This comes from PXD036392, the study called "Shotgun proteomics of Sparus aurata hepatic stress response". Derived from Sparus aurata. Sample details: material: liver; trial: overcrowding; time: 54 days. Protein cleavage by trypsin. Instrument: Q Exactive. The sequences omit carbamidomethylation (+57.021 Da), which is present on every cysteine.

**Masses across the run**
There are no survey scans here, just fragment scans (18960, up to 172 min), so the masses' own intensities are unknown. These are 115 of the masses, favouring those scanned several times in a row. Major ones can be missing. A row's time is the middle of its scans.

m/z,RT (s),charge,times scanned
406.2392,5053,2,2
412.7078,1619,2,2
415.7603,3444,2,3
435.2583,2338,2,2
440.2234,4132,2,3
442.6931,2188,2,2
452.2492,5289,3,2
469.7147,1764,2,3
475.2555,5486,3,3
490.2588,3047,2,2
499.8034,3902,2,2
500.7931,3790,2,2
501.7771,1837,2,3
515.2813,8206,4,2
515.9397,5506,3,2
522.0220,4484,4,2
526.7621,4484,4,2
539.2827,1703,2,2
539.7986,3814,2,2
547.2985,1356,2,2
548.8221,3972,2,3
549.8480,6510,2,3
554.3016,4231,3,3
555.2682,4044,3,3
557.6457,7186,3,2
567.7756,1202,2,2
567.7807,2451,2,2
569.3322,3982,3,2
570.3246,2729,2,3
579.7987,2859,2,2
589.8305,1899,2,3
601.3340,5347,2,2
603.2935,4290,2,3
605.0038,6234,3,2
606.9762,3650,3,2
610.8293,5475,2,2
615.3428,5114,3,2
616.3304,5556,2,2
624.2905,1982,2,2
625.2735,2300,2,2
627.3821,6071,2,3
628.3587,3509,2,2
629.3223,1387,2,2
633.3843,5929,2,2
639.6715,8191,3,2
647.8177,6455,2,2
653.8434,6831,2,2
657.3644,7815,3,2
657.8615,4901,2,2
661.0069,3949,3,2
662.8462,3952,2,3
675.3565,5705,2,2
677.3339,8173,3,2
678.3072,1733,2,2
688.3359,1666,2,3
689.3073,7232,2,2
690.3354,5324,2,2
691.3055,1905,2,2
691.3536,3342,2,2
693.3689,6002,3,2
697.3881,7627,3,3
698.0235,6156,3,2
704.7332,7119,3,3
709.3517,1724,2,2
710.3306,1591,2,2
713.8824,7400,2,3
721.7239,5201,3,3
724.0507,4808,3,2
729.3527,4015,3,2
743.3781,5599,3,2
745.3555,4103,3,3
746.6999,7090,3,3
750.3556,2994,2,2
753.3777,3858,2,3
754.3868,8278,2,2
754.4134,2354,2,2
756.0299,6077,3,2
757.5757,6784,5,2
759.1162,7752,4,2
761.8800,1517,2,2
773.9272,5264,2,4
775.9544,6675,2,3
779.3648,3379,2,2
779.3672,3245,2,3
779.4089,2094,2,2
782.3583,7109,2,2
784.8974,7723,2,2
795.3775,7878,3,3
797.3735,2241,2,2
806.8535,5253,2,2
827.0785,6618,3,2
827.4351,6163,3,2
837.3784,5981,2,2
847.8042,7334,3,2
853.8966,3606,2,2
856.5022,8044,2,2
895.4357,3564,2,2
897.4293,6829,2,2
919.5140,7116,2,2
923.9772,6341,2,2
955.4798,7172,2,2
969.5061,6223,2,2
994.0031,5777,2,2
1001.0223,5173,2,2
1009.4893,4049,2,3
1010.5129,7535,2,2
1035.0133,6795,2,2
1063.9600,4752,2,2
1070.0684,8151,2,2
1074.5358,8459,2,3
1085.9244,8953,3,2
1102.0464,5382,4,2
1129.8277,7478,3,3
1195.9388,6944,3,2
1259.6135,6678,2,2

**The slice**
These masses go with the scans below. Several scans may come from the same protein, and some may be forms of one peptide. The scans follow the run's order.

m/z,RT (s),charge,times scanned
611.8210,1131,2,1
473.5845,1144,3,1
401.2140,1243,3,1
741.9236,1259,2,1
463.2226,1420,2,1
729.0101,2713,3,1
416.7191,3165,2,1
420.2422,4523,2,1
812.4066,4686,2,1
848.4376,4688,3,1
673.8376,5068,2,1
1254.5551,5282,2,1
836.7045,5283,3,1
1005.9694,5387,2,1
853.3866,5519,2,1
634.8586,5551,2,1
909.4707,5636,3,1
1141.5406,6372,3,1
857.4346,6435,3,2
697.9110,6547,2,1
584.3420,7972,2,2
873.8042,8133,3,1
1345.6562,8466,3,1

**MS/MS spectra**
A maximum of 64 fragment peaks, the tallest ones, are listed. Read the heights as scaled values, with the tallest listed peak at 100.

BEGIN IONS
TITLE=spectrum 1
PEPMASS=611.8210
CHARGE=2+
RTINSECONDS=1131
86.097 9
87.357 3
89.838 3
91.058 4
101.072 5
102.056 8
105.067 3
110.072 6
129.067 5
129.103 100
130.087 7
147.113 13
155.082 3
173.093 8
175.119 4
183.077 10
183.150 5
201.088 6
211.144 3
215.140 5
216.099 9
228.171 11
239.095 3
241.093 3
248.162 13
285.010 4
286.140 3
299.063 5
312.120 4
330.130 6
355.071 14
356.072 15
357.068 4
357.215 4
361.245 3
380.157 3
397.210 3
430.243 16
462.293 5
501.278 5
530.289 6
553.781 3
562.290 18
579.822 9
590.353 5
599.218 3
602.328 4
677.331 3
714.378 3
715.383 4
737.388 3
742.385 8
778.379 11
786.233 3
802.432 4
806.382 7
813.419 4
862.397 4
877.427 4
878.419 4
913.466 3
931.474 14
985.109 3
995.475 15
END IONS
Assigned peaks: 147.113 [y1], 248.162 [y2], 361.245 [y3], 462.293 [y4], 590.353 [y5], 737.388 [y6], 995.475 [y8], 562.290 [y9++], 228.171 [b2], 357.215 [b3], 862.397 [b7], 129.103 [y1-H2O], 130.087 [y1-NH3], 802.432 [y7-CH4SO], 931.474 [y8-CH4SO], 530.289 [y9-CH4SO++], 553.781 [y9-NH3++], 211.144 [b2-NH3], 579.822 [p-CH4SO++], 86.097 [imm L/I], 101.072 [imm Q], 102.056 [imm E]
Peptide candidates: {"VKEEM(+15.99)QTLTK": 0.99}

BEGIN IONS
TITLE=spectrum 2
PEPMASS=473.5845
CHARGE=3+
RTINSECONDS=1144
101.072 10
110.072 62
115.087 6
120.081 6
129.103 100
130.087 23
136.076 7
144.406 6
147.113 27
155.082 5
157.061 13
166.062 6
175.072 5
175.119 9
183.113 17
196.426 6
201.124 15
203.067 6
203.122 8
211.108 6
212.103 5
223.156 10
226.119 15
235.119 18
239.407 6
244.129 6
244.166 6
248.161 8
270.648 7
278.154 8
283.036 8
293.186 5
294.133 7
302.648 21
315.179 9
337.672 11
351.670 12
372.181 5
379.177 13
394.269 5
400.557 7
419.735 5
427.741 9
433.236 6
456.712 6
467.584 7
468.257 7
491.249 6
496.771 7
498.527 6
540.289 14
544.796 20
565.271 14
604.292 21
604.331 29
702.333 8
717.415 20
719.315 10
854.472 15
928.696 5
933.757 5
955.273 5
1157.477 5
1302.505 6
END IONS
Assigned peaks: 147.113 [y1], 248.161 [y2], 491.249 [y4], 604.331 [y5], 717.415 [y6], 854.472 [y7], 427.741 [y7++], 544.796 [y9++], 203.067 [b2], 565.271 [b5], 702.333 [b6], 351.670 [b6++], 129.103 [y1-H2O], 130.087 [y1-NH3], 175.072 [a2], 467.584 [p-H2O+++], 372.181 [internal PHH], 110.072 [imm H]
Peptide candidates: {"SDKPHHILENTK": 0.99}

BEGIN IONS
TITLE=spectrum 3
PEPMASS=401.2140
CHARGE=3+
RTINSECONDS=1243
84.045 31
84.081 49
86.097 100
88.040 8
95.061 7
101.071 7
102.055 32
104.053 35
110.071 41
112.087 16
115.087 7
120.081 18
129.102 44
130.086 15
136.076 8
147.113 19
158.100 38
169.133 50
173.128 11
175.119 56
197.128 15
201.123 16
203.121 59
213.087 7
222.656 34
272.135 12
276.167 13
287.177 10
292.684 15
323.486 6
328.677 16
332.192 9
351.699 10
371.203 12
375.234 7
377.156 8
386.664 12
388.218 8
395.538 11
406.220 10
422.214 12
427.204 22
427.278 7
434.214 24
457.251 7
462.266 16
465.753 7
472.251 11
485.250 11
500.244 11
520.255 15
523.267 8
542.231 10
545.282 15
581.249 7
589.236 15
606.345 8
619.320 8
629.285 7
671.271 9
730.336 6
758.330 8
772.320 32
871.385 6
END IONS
Assigned peaks: 175.119 [y1], 222.656 [y3++], 287.177 [y4++], 351.699 [y5++], 465.753 [y7++], 523.267 [y8++], 272.135 [b2], 371.203 [b3], 500.244 [b4], 629.285 [b5], 758.330 [b6], 427.278 [y3-NH3], 427.204 [b7-H2O++], 472.251 [a4], 730.336 [a6], 395.538 [p-NH3+++], 84.045 [imm E-H2O], 86.097 [imm L/I], 88.040 [imm D], 102.055 [imm E], 112.087 [imm R-NH3]
Peptide candidates: {"RDVEEELRR": 0.99}

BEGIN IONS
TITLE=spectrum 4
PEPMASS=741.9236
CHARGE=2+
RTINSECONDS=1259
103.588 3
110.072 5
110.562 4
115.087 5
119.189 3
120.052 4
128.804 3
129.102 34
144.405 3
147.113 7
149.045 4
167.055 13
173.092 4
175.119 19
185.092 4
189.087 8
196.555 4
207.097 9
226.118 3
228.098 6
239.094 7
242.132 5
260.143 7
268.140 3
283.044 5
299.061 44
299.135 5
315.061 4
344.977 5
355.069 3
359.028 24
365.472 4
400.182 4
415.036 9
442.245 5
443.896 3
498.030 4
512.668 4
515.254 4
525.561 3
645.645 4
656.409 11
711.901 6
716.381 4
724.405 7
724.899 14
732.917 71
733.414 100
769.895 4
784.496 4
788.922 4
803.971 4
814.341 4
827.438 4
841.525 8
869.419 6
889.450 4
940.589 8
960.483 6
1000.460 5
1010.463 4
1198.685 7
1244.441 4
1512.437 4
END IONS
Assigned peaks: 175.119 [y1], 656.409 [y6], 784.496 [y7], 841.525 [y8], 940.589 [y9], 1198.685 [y11], 827.438 [b7], 268.140 [b2-NH3], 732.917 [p-H2O++], 733.414 [p-NH3++]
Peptide candidates: {"QREEVGKPTAVIR": 0.99}

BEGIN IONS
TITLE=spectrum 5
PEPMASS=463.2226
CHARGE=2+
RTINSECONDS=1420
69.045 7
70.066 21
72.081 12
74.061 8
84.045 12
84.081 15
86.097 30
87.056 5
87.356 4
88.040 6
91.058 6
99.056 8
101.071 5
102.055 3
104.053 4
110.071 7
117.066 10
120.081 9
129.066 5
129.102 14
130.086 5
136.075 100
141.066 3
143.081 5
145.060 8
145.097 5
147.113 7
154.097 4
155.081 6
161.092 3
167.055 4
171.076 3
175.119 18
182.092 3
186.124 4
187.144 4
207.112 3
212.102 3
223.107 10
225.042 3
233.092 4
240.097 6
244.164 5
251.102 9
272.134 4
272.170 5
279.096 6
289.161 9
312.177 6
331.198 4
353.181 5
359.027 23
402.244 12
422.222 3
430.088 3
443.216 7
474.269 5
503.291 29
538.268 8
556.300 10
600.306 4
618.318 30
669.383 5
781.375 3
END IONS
Assigned peaks: 175.119 [y1], 289.161 [y2], 402.244 [y3], 503.291 [y4], 618.318 [y5], 781.375 [y6], 145.060 [b2], 272.134 [y2-NH3], 600.306 [y5-H2O], 117.066 [a2], 223.107 [internal SY-CO], 233.092 [internal SY-H2O], 251.102 [internal SY], 279.096 [internal YD], 74.061 [imm T], 86.097 [imm L/I], 87.056 [imm N], 88.040 [imm D], 136.075 [imm Y]
Peptide candidates: {"GSYDTINR": 0.99}

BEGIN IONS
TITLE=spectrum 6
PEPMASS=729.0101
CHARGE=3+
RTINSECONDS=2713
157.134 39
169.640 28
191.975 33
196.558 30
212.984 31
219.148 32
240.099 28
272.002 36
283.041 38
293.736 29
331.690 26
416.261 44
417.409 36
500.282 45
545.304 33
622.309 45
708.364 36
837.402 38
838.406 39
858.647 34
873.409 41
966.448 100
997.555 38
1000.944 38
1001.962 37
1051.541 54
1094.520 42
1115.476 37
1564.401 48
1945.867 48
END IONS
Assigned peaks: 416.261 [y4], 545.304 [y5], 708.364 [y6], 837.402 [y7], 966.448 [y8], 1094.520 [y9], 1000.944 [y16++], 157.134 [a2], 838.406 [y7 M+1]
Peptide candidates: {"LAEERYNSQQEEYEAAVR": 0.90}

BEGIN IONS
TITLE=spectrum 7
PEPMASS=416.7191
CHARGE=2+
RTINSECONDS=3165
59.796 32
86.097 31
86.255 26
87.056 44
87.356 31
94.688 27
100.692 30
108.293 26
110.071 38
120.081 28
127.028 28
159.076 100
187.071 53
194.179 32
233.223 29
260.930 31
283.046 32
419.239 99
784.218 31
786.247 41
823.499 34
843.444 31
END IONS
Assigned peaks: 419.239 [y3], 187.071 [b2], 159.076 [a2], 86.097 [imm L/I], 87.056 [imm N], 120.081 [imm F]
Peptide candidates: {"DANIPFR": 0.80}

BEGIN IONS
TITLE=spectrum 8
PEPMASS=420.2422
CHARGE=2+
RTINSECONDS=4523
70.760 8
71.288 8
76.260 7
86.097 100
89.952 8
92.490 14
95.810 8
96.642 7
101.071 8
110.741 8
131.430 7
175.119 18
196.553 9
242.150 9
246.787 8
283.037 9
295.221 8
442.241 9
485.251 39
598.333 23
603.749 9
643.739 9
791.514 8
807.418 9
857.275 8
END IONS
Assigned peaks: 175.119 [y1], 485.251 [y3], 598.333 [y4], 242.150 [b3], 101.071 [a2], 86.097 [imm L/I]
Peptide candidates: {"AGLIFYR": 0.85}

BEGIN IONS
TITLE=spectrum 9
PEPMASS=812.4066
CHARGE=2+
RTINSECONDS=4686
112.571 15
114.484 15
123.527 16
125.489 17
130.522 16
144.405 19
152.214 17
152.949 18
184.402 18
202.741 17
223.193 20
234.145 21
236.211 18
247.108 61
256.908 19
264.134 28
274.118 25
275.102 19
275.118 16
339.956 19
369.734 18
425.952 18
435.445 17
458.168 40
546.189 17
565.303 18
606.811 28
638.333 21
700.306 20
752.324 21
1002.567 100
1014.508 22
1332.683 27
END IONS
Assigned peaks: 234.145 [y2], 565.303 [y5], 1002.567 [y9], 1332.683 [y12], 274.118 [b2-H2O], 275.102 [b2-NH3], 264.134 [a2]
Peptide candidates: {"QYNSEPIQVMSISK": 0.90}

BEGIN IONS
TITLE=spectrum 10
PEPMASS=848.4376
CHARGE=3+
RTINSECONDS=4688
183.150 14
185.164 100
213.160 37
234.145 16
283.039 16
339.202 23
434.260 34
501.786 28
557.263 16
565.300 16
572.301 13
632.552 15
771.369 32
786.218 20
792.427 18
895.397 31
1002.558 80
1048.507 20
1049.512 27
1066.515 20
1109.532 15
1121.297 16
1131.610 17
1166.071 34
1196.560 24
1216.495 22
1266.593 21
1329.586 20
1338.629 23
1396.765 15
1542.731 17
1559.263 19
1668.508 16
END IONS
Against scan 9, this peptide measures about 919.49 Da heavier. The peaks in common include that scan's y2, y5 and y9.
Assigned peaks: 234.145 [y2], 434.260 [y4], 565.300 [y5], 792.427 [y7], 1002.558 [y9], 501.786 [y9++], 1131.610 [y10], 1109.532 [y19++], 1166.071 [y20++], 213.160 [b2], 771.369 [b13++], 185.164 [a2], 339.202 [internal PIQ]
Peptide candidates: {"VILGEHDRQYNSEPIQVMSISK": 0.90}

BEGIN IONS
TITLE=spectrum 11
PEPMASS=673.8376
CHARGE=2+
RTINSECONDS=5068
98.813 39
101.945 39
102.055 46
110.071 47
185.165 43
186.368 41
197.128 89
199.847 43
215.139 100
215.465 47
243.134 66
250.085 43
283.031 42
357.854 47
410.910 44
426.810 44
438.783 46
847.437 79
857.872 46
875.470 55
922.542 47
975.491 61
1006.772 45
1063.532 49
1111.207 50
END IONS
Assigned peaks: 847.437 [y7], 975.491 [y8], 243.134 [b2], 102.055 [a1], 215.139 [a2]
Peptide candidates: {"ELEQEISELEK": 0.65}

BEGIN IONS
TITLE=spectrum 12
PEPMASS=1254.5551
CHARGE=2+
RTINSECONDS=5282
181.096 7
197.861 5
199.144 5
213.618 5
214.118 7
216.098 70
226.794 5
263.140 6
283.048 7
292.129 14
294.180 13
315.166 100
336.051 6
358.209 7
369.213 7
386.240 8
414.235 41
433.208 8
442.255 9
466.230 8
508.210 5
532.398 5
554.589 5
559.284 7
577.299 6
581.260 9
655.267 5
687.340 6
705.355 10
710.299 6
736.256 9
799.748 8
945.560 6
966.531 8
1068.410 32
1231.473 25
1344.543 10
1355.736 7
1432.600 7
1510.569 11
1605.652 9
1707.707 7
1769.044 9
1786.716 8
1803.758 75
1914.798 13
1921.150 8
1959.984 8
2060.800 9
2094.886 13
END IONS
Assigned peaks: 294.180 [y2], 466.230 [y4], 581.260 [y5], 710.299 [y6], 1068.410 [y10], 1231.473 [y11], 1605.652 [y15], 1803.758 [y17], 2094.886 [y19], 216.098 [b2], 315.166 [b3], 414.235 [b4], 577.299 [b5], 705.355 [b6], 1786.716 [y17-NH3], 1914.798 [y18-NH3], 559.284 [b5-H2O], 687.340 [b6-H2O], 386.240 [a4], 199.144 [internal VV], 214.118 [internal NV], 263.140 [internal VY], 292.129 [internal YQ]
Peptide candidates: {"TNVVYQPTSSSLYGGEDEDGDFK": 0.99}

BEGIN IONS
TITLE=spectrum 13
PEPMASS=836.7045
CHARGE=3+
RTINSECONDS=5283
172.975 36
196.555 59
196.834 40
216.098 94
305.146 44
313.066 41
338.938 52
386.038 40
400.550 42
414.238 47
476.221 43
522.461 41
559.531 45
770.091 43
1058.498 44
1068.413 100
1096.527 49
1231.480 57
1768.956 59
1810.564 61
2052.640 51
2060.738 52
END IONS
The same neutral mass as scan 12, in a different charge state and at about the same time. Shared peaks include scan 12's b2, b4, y10 and y11.
Assigned peaks: 1068.413 [y10], 1231.480 [y11], 216.098 [b2], 414.238 [b4]
Peptide candidates: {"TNVVYQPTSSSLYGGEDEDGDFK": 0.60}

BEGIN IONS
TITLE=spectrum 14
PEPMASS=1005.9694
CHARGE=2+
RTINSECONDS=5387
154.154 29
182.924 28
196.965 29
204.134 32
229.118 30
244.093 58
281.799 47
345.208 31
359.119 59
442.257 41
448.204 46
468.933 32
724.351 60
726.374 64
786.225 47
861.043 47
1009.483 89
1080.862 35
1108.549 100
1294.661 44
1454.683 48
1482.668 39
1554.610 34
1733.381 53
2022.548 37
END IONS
Assigned peaks: 204.134 [y2], 448.204 [y4], 724.351 [y6], 1009.483 [y9], 1108.549 [y10], 1294.661 [y12], 1454.683 [y13], 359.119 [internal NED]
Peptide candidates: {"VVNEDCSVVADVYIEDGK": 0.90}

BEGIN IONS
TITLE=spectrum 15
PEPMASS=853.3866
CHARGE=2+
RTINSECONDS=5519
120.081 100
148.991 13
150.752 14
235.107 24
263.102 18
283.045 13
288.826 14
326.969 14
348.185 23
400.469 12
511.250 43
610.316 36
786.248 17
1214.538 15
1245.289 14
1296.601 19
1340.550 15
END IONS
Assigned peaks: 348.185 [y3], 511.250 [y4], 610.316 [y5], 1296.601 [y12], 263.102 [b2], 235.107 [a2], 120.081 [imm F]
Peptide candidates: {"FDFGGDENTIVYNSK": 0.90}

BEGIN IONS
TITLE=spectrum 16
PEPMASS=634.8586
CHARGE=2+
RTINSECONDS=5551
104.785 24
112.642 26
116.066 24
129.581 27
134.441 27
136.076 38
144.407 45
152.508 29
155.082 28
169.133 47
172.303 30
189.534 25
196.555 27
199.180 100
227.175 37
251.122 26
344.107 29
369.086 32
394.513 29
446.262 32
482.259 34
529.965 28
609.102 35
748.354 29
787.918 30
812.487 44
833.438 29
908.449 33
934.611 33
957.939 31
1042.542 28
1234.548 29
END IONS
Assigned peaks: 446.262 [y4], 812.487 [y8], 1042.542 [y10], 227.175 [b2], 199.180 [a2], 482.259 [internal PVVAD]
Peptide candidates: {"LLDDPVVADIAK": 0.90}

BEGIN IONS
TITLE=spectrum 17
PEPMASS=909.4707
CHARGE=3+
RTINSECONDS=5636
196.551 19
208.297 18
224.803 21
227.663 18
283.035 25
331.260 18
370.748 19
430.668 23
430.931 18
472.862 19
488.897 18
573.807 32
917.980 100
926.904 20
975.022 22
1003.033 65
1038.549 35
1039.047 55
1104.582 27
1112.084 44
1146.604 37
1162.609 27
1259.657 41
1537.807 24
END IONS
Assigned peaks: 1146.604 [y11], 573.807 [y11++], 917.980 [y17++], 1003.033 [y19++], 1038.549 [y20++], 1112.084 [y21++], 1162.609 [y22++], 1039.047 [y20++ M+1]
Peptide candidates: {"VSDTTFAGIPVTVYEPPAGGEGHLRR": 0.90}

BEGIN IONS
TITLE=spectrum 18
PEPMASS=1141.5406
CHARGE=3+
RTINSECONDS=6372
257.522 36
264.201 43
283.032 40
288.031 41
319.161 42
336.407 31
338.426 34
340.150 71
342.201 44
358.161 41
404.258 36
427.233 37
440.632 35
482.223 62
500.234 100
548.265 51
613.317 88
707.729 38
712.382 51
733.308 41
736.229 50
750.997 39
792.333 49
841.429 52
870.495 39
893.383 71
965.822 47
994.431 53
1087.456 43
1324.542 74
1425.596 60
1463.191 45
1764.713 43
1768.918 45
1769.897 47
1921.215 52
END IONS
Assigned peaks: 319.161 [y3], 548.265 [y5], 792.333 [y7], 893.383 [y8], 994.431 [y9], 1324.542 [y12], 1425.596 [y13], 358.161 [b3], 500.234 [b5], 613.317 [b6], 712.382 [b7], 841.429 [b8], 340.150 [b3-H2O], 482.223 [b5-H2O], 342.201 [internal IVE]
Peptide candidates: {"EVEAAIVELKPETMLDTQTDTNTTEDQTDGK": 0.90}

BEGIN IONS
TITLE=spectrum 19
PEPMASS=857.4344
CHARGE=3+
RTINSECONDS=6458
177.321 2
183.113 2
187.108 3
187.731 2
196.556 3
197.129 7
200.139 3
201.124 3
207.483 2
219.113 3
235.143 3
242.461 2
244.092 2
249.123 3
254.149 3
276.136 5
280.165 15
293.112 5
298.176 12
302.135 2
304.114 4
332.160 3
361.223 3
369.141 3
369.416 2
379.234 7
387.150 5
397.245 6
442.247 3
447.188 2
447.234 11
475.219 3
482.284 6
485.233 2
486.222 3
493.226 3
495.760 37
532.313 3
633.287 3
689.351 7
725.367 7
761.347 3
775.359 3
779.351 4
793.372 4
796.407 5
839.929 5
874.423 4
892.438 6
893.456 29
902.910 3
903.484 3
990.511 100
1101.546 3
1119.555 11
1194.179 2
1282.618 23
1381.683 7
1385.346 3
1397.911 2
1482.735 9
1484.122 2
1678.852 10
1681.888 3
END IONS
Against scan 17, this peptide measures about 156.11 Da lighter. Shifted by that mass, divided by the ion's charge: that scan's y11 to 990.511 (y10 here), y11++ to 495.760 (y10++ here), y17++ to 839.929 (y16++ here).
Assigned peaks: 482.284 [y4], 725.367 [y7], 796.407 [y8], 893.456 [y9], 447.234 [y9++], 990.511 [y10], 495.760 [y10++], 1119.555 [y11], 1282.618 [y12], 1381.683 [y13], 1482.735 [y14], 1678.852 [y16], 839.929 [y16++], 187.108 [b2], 302.135 [b3], 779.351 [b8], 892.438 [b9], 1101.546 [y11-H2O], 486.222 [b5-H2O], 633.287 [b6-H2O], 761.347 [b8-H2O], 874.423 [b9-H2O], 183.113 [internal VT-H2O], 197.129 [internal PV], 201.124 [internal VT], 219.113 [internal FA], 244.092 [internal GGE], 249.123 [internal TF], 276.136 [internal FAG], 280.165 [internal PVT-H2O], 293.112 [internal YE], 298.176 [internal PVT], 304.114 [internal SDT], 397.245 [internal PVTV], 493.226 [internal TVYE], 689.351 [internal PVTVYE]
Peptide candidates: {"VSDTTFAGIPVTVYEPPAGGEGHLR": 0.99}

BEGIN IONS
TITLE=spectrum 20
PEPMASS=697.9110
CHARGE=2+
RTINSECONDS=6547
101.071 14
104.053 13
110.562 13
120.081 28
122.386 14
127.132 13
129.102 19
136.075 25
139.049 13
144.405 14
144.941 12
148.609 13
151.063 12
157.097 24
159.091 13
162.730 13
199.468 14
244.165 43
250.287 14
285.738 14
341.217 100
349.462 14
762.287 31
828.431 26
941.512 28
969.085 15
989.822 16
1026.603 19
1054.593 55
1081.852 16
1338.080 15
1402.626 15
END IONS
Assigned peaks: 244.165 [y2], 341.217 [y3], 828.431 [b7], 941.512 [b8], 1054.593 [b9], 129.102 [y1-H2O], 1026.603 [a9], 159.091 [imm W]
Peptide candidates: {"ARLDWSVLLPPK": 0.85, "ARDLWSVLLPPK": 0.05}
These differ by one swap of neighbours.

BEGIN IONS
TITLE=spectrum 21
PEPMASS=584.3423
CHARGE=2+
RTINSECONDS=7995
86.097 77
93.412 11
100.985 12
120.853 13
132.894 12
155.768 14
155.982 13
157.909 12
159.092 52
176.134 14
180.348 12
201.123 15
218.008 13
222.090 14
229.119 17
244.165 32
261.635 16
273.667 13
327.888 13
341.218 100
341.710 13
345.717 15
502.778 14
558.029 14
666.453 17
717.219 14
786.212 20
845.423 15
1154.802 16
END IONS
Assigned peaks: 244.165 [y2], 341.218 [y3], 666.453 [y6], 229.119 [b2], 201.123 [a2], 86.097 [imm L/I], 159.092 [imm W]
Peptide candidates: {"LDWSVLLPPK": 0.90}

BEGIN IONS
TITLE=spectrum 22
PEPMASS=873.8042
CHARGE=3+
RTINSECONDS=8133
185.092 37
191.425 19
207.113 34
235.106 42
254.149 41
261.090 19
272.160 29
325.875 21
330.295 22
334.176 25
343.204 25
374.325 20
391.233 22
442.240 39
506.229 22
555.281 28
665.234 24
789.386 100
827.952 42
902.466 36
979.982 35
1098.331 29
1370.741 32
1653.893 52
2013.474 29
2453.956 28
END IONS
Assigned peaks: 555.281 [y5], 789.386 [y7], 902.466 [y8], 1370.741 [y13], 1653.893 [y16], 272.160 [b3], 254.149 [b3-H2O]
Peptide candidates: {"ISAFFAESLPSVGGQIILPHGYSTK": 0.90}

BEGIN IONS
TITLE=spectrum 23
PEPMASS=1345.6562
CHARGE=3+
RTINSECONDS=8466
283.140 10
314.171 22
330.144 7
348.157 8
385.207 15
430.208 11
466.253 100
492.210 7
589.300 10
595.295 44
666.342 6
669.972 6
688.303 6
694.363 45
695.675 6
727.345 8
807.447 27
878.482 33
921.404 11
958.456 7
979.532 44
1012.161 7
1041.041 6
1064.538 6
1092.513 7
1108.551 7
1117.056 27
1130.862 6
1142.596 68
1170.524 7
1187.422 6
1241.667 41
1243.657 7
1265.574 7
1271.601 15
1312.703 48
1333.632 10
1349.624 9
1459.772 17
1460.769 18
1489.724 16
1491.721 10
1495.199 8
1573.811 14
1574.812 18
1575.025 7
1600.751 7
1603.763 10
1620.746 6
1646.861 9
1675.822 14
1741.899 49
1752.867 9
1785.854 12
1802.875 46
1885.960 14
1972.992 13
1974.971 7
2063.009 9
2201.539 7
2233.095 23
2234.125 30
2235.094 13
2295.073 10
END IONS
Assigned peaks: 466.253 [y4], 595.295 [y5], 694.363 [y6], 807.447 [y7], 878.482 [y8], 979.532 [y9], 1142.596 [y10], 1241.667 [y11], 1312.703 [y12], 1459.772 [y13], 1573.811 [y14], 1741.899 [y16], 1885.960 [y18], 1972.992 [y19], 2233.095 [y21], 1117.056 [y21++], 314.171 [b3], 385.207 [b4], 589.300 [b6], 1333.632 [b12], 1489.724 [b14], 1603.763 [b15], 1802.875 [b17], 2063.009 [b19], 1108.551 [y21-NH3++], 1785.854 [b17-NH3], 283.140 [internal PAN], 330.144 [internal EAF-H2O], 348.157 [internal EAF], 430.208 [internal DKW], 492.210 [internal PYSGS], 1460.769 [y13 M+1], 1574.812 [y14 M+1]
Peptide candidates: {"ALEAFGLDSDKWGVNAQPYSGSPANFAVYTAIVEPHGR": 0.99}

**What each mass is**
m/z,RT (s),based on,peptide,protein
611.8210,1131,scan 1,VKEEM(+15.99)QTLTK,DPYS
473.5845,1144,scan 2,SDKPHHILENTK,alcohol dehydrogenase (NADP(+)) (A0A671UPM2)
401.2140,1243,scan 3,RDVEEELRR,DSP
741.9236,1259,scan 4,QREEVGKPTAVIR,DPYS
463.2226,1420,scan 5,GSYDTINR,nceh1a
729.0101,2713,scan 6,LAEERYNSQQEEYEAAVR,DSP
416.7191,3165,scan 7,DANIPFR (uncertain),"SULT1C4, if the peptide is right"
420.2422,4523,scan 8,AGLIFYR,SHMT1
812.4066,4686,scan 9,QYNSEPIQVMSISK,CHTRI
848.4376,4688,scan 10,VILGEHDRQYNSEPIQVMSISK,CHTRI
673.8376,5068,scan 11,ELEQEISELEK (uncertain),"a variant or close relative of Zinc finger protein RFP-like (A0A671VFH7), if the peptide is right"
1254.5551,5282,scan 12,TNVVYQPTSSSLYGGEDEDGDFK,f11r.1
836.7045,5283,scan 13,TNVVYQPTSSSLYGGEDEDGDFK (uncertain),"f11r.1, if the peptide is right"
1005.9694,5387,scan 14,VVNEDCSVVADVYIEDGK,DPYS
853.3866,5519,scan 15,FDFGGDENTIVYNSK,lgals2b
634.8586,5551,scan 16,LLDDPVVADIAK,alcohol dehydrogenase (NADP(+)) (A0A671UPM2)
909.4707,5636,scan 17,VSDTTFAGIPVTVYEPPAGGEGHLRR,nceh1a
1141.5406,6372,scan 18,EVEAAIVELKPETMLDTQTDTNTTEDQTDGK,G3BP1
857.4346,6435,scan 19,VSDTTFAGIPVTVYEPPAGGEGHLR,nceh1a
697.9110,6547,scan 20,ARLDWSVLLPPK,nceh1a
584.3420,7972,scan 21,LDWSVLLPPK,nceh1a
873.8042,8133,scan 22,ISAFFAESLPSVGGQIILPHGYSTK,PHYKPL
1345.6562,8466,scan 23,ALEAFGLDSDKWGVNAQPYSGSPANFAVYTAIVEPHGR,SHMT1

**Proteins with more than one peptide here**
- Scans 1, 4 and 14: 3 peptides of Dihydropyrimidinase (DPYS, A0A671VFD2). These scans cover residues 14-31, 138-147 and 474-486 of its 504 residues.
- Scans 2 and 16: 2 peptides of alcohol dehydrogenase (NADP(+)) (zgc:56622, A0A671UPM2). These scans cover residues 208-219 and 244-255 of its 303 residues.
- Scans 3 and 6: 2 peptides of Desmoplakin (DSP, A0A671Y523). These scans cover residues 1132-1149 and 1252-1260 of its 2715 residues.
- Scans 5, 17, 19, 20 and 21: 5 peptides of Neutral cholesterol ester hydrolase 1 (nceh1a, A0A671WPV2). These scans cover residues 92-117, 135-142 and 291-302 of its 415 residues.
- Scans 8 and 23: 2 peptides of Serine hydroxymethyltransferase (SHMT1, A0A671WIA5). These scans cover residues 102-139 and 266-272 of its 485 residues.
- Scans 9 and 10: 2 peptides of chymotrypsin (CHTRI, Q0GYP6). These scans cover residues 83-104 of its 261 residues.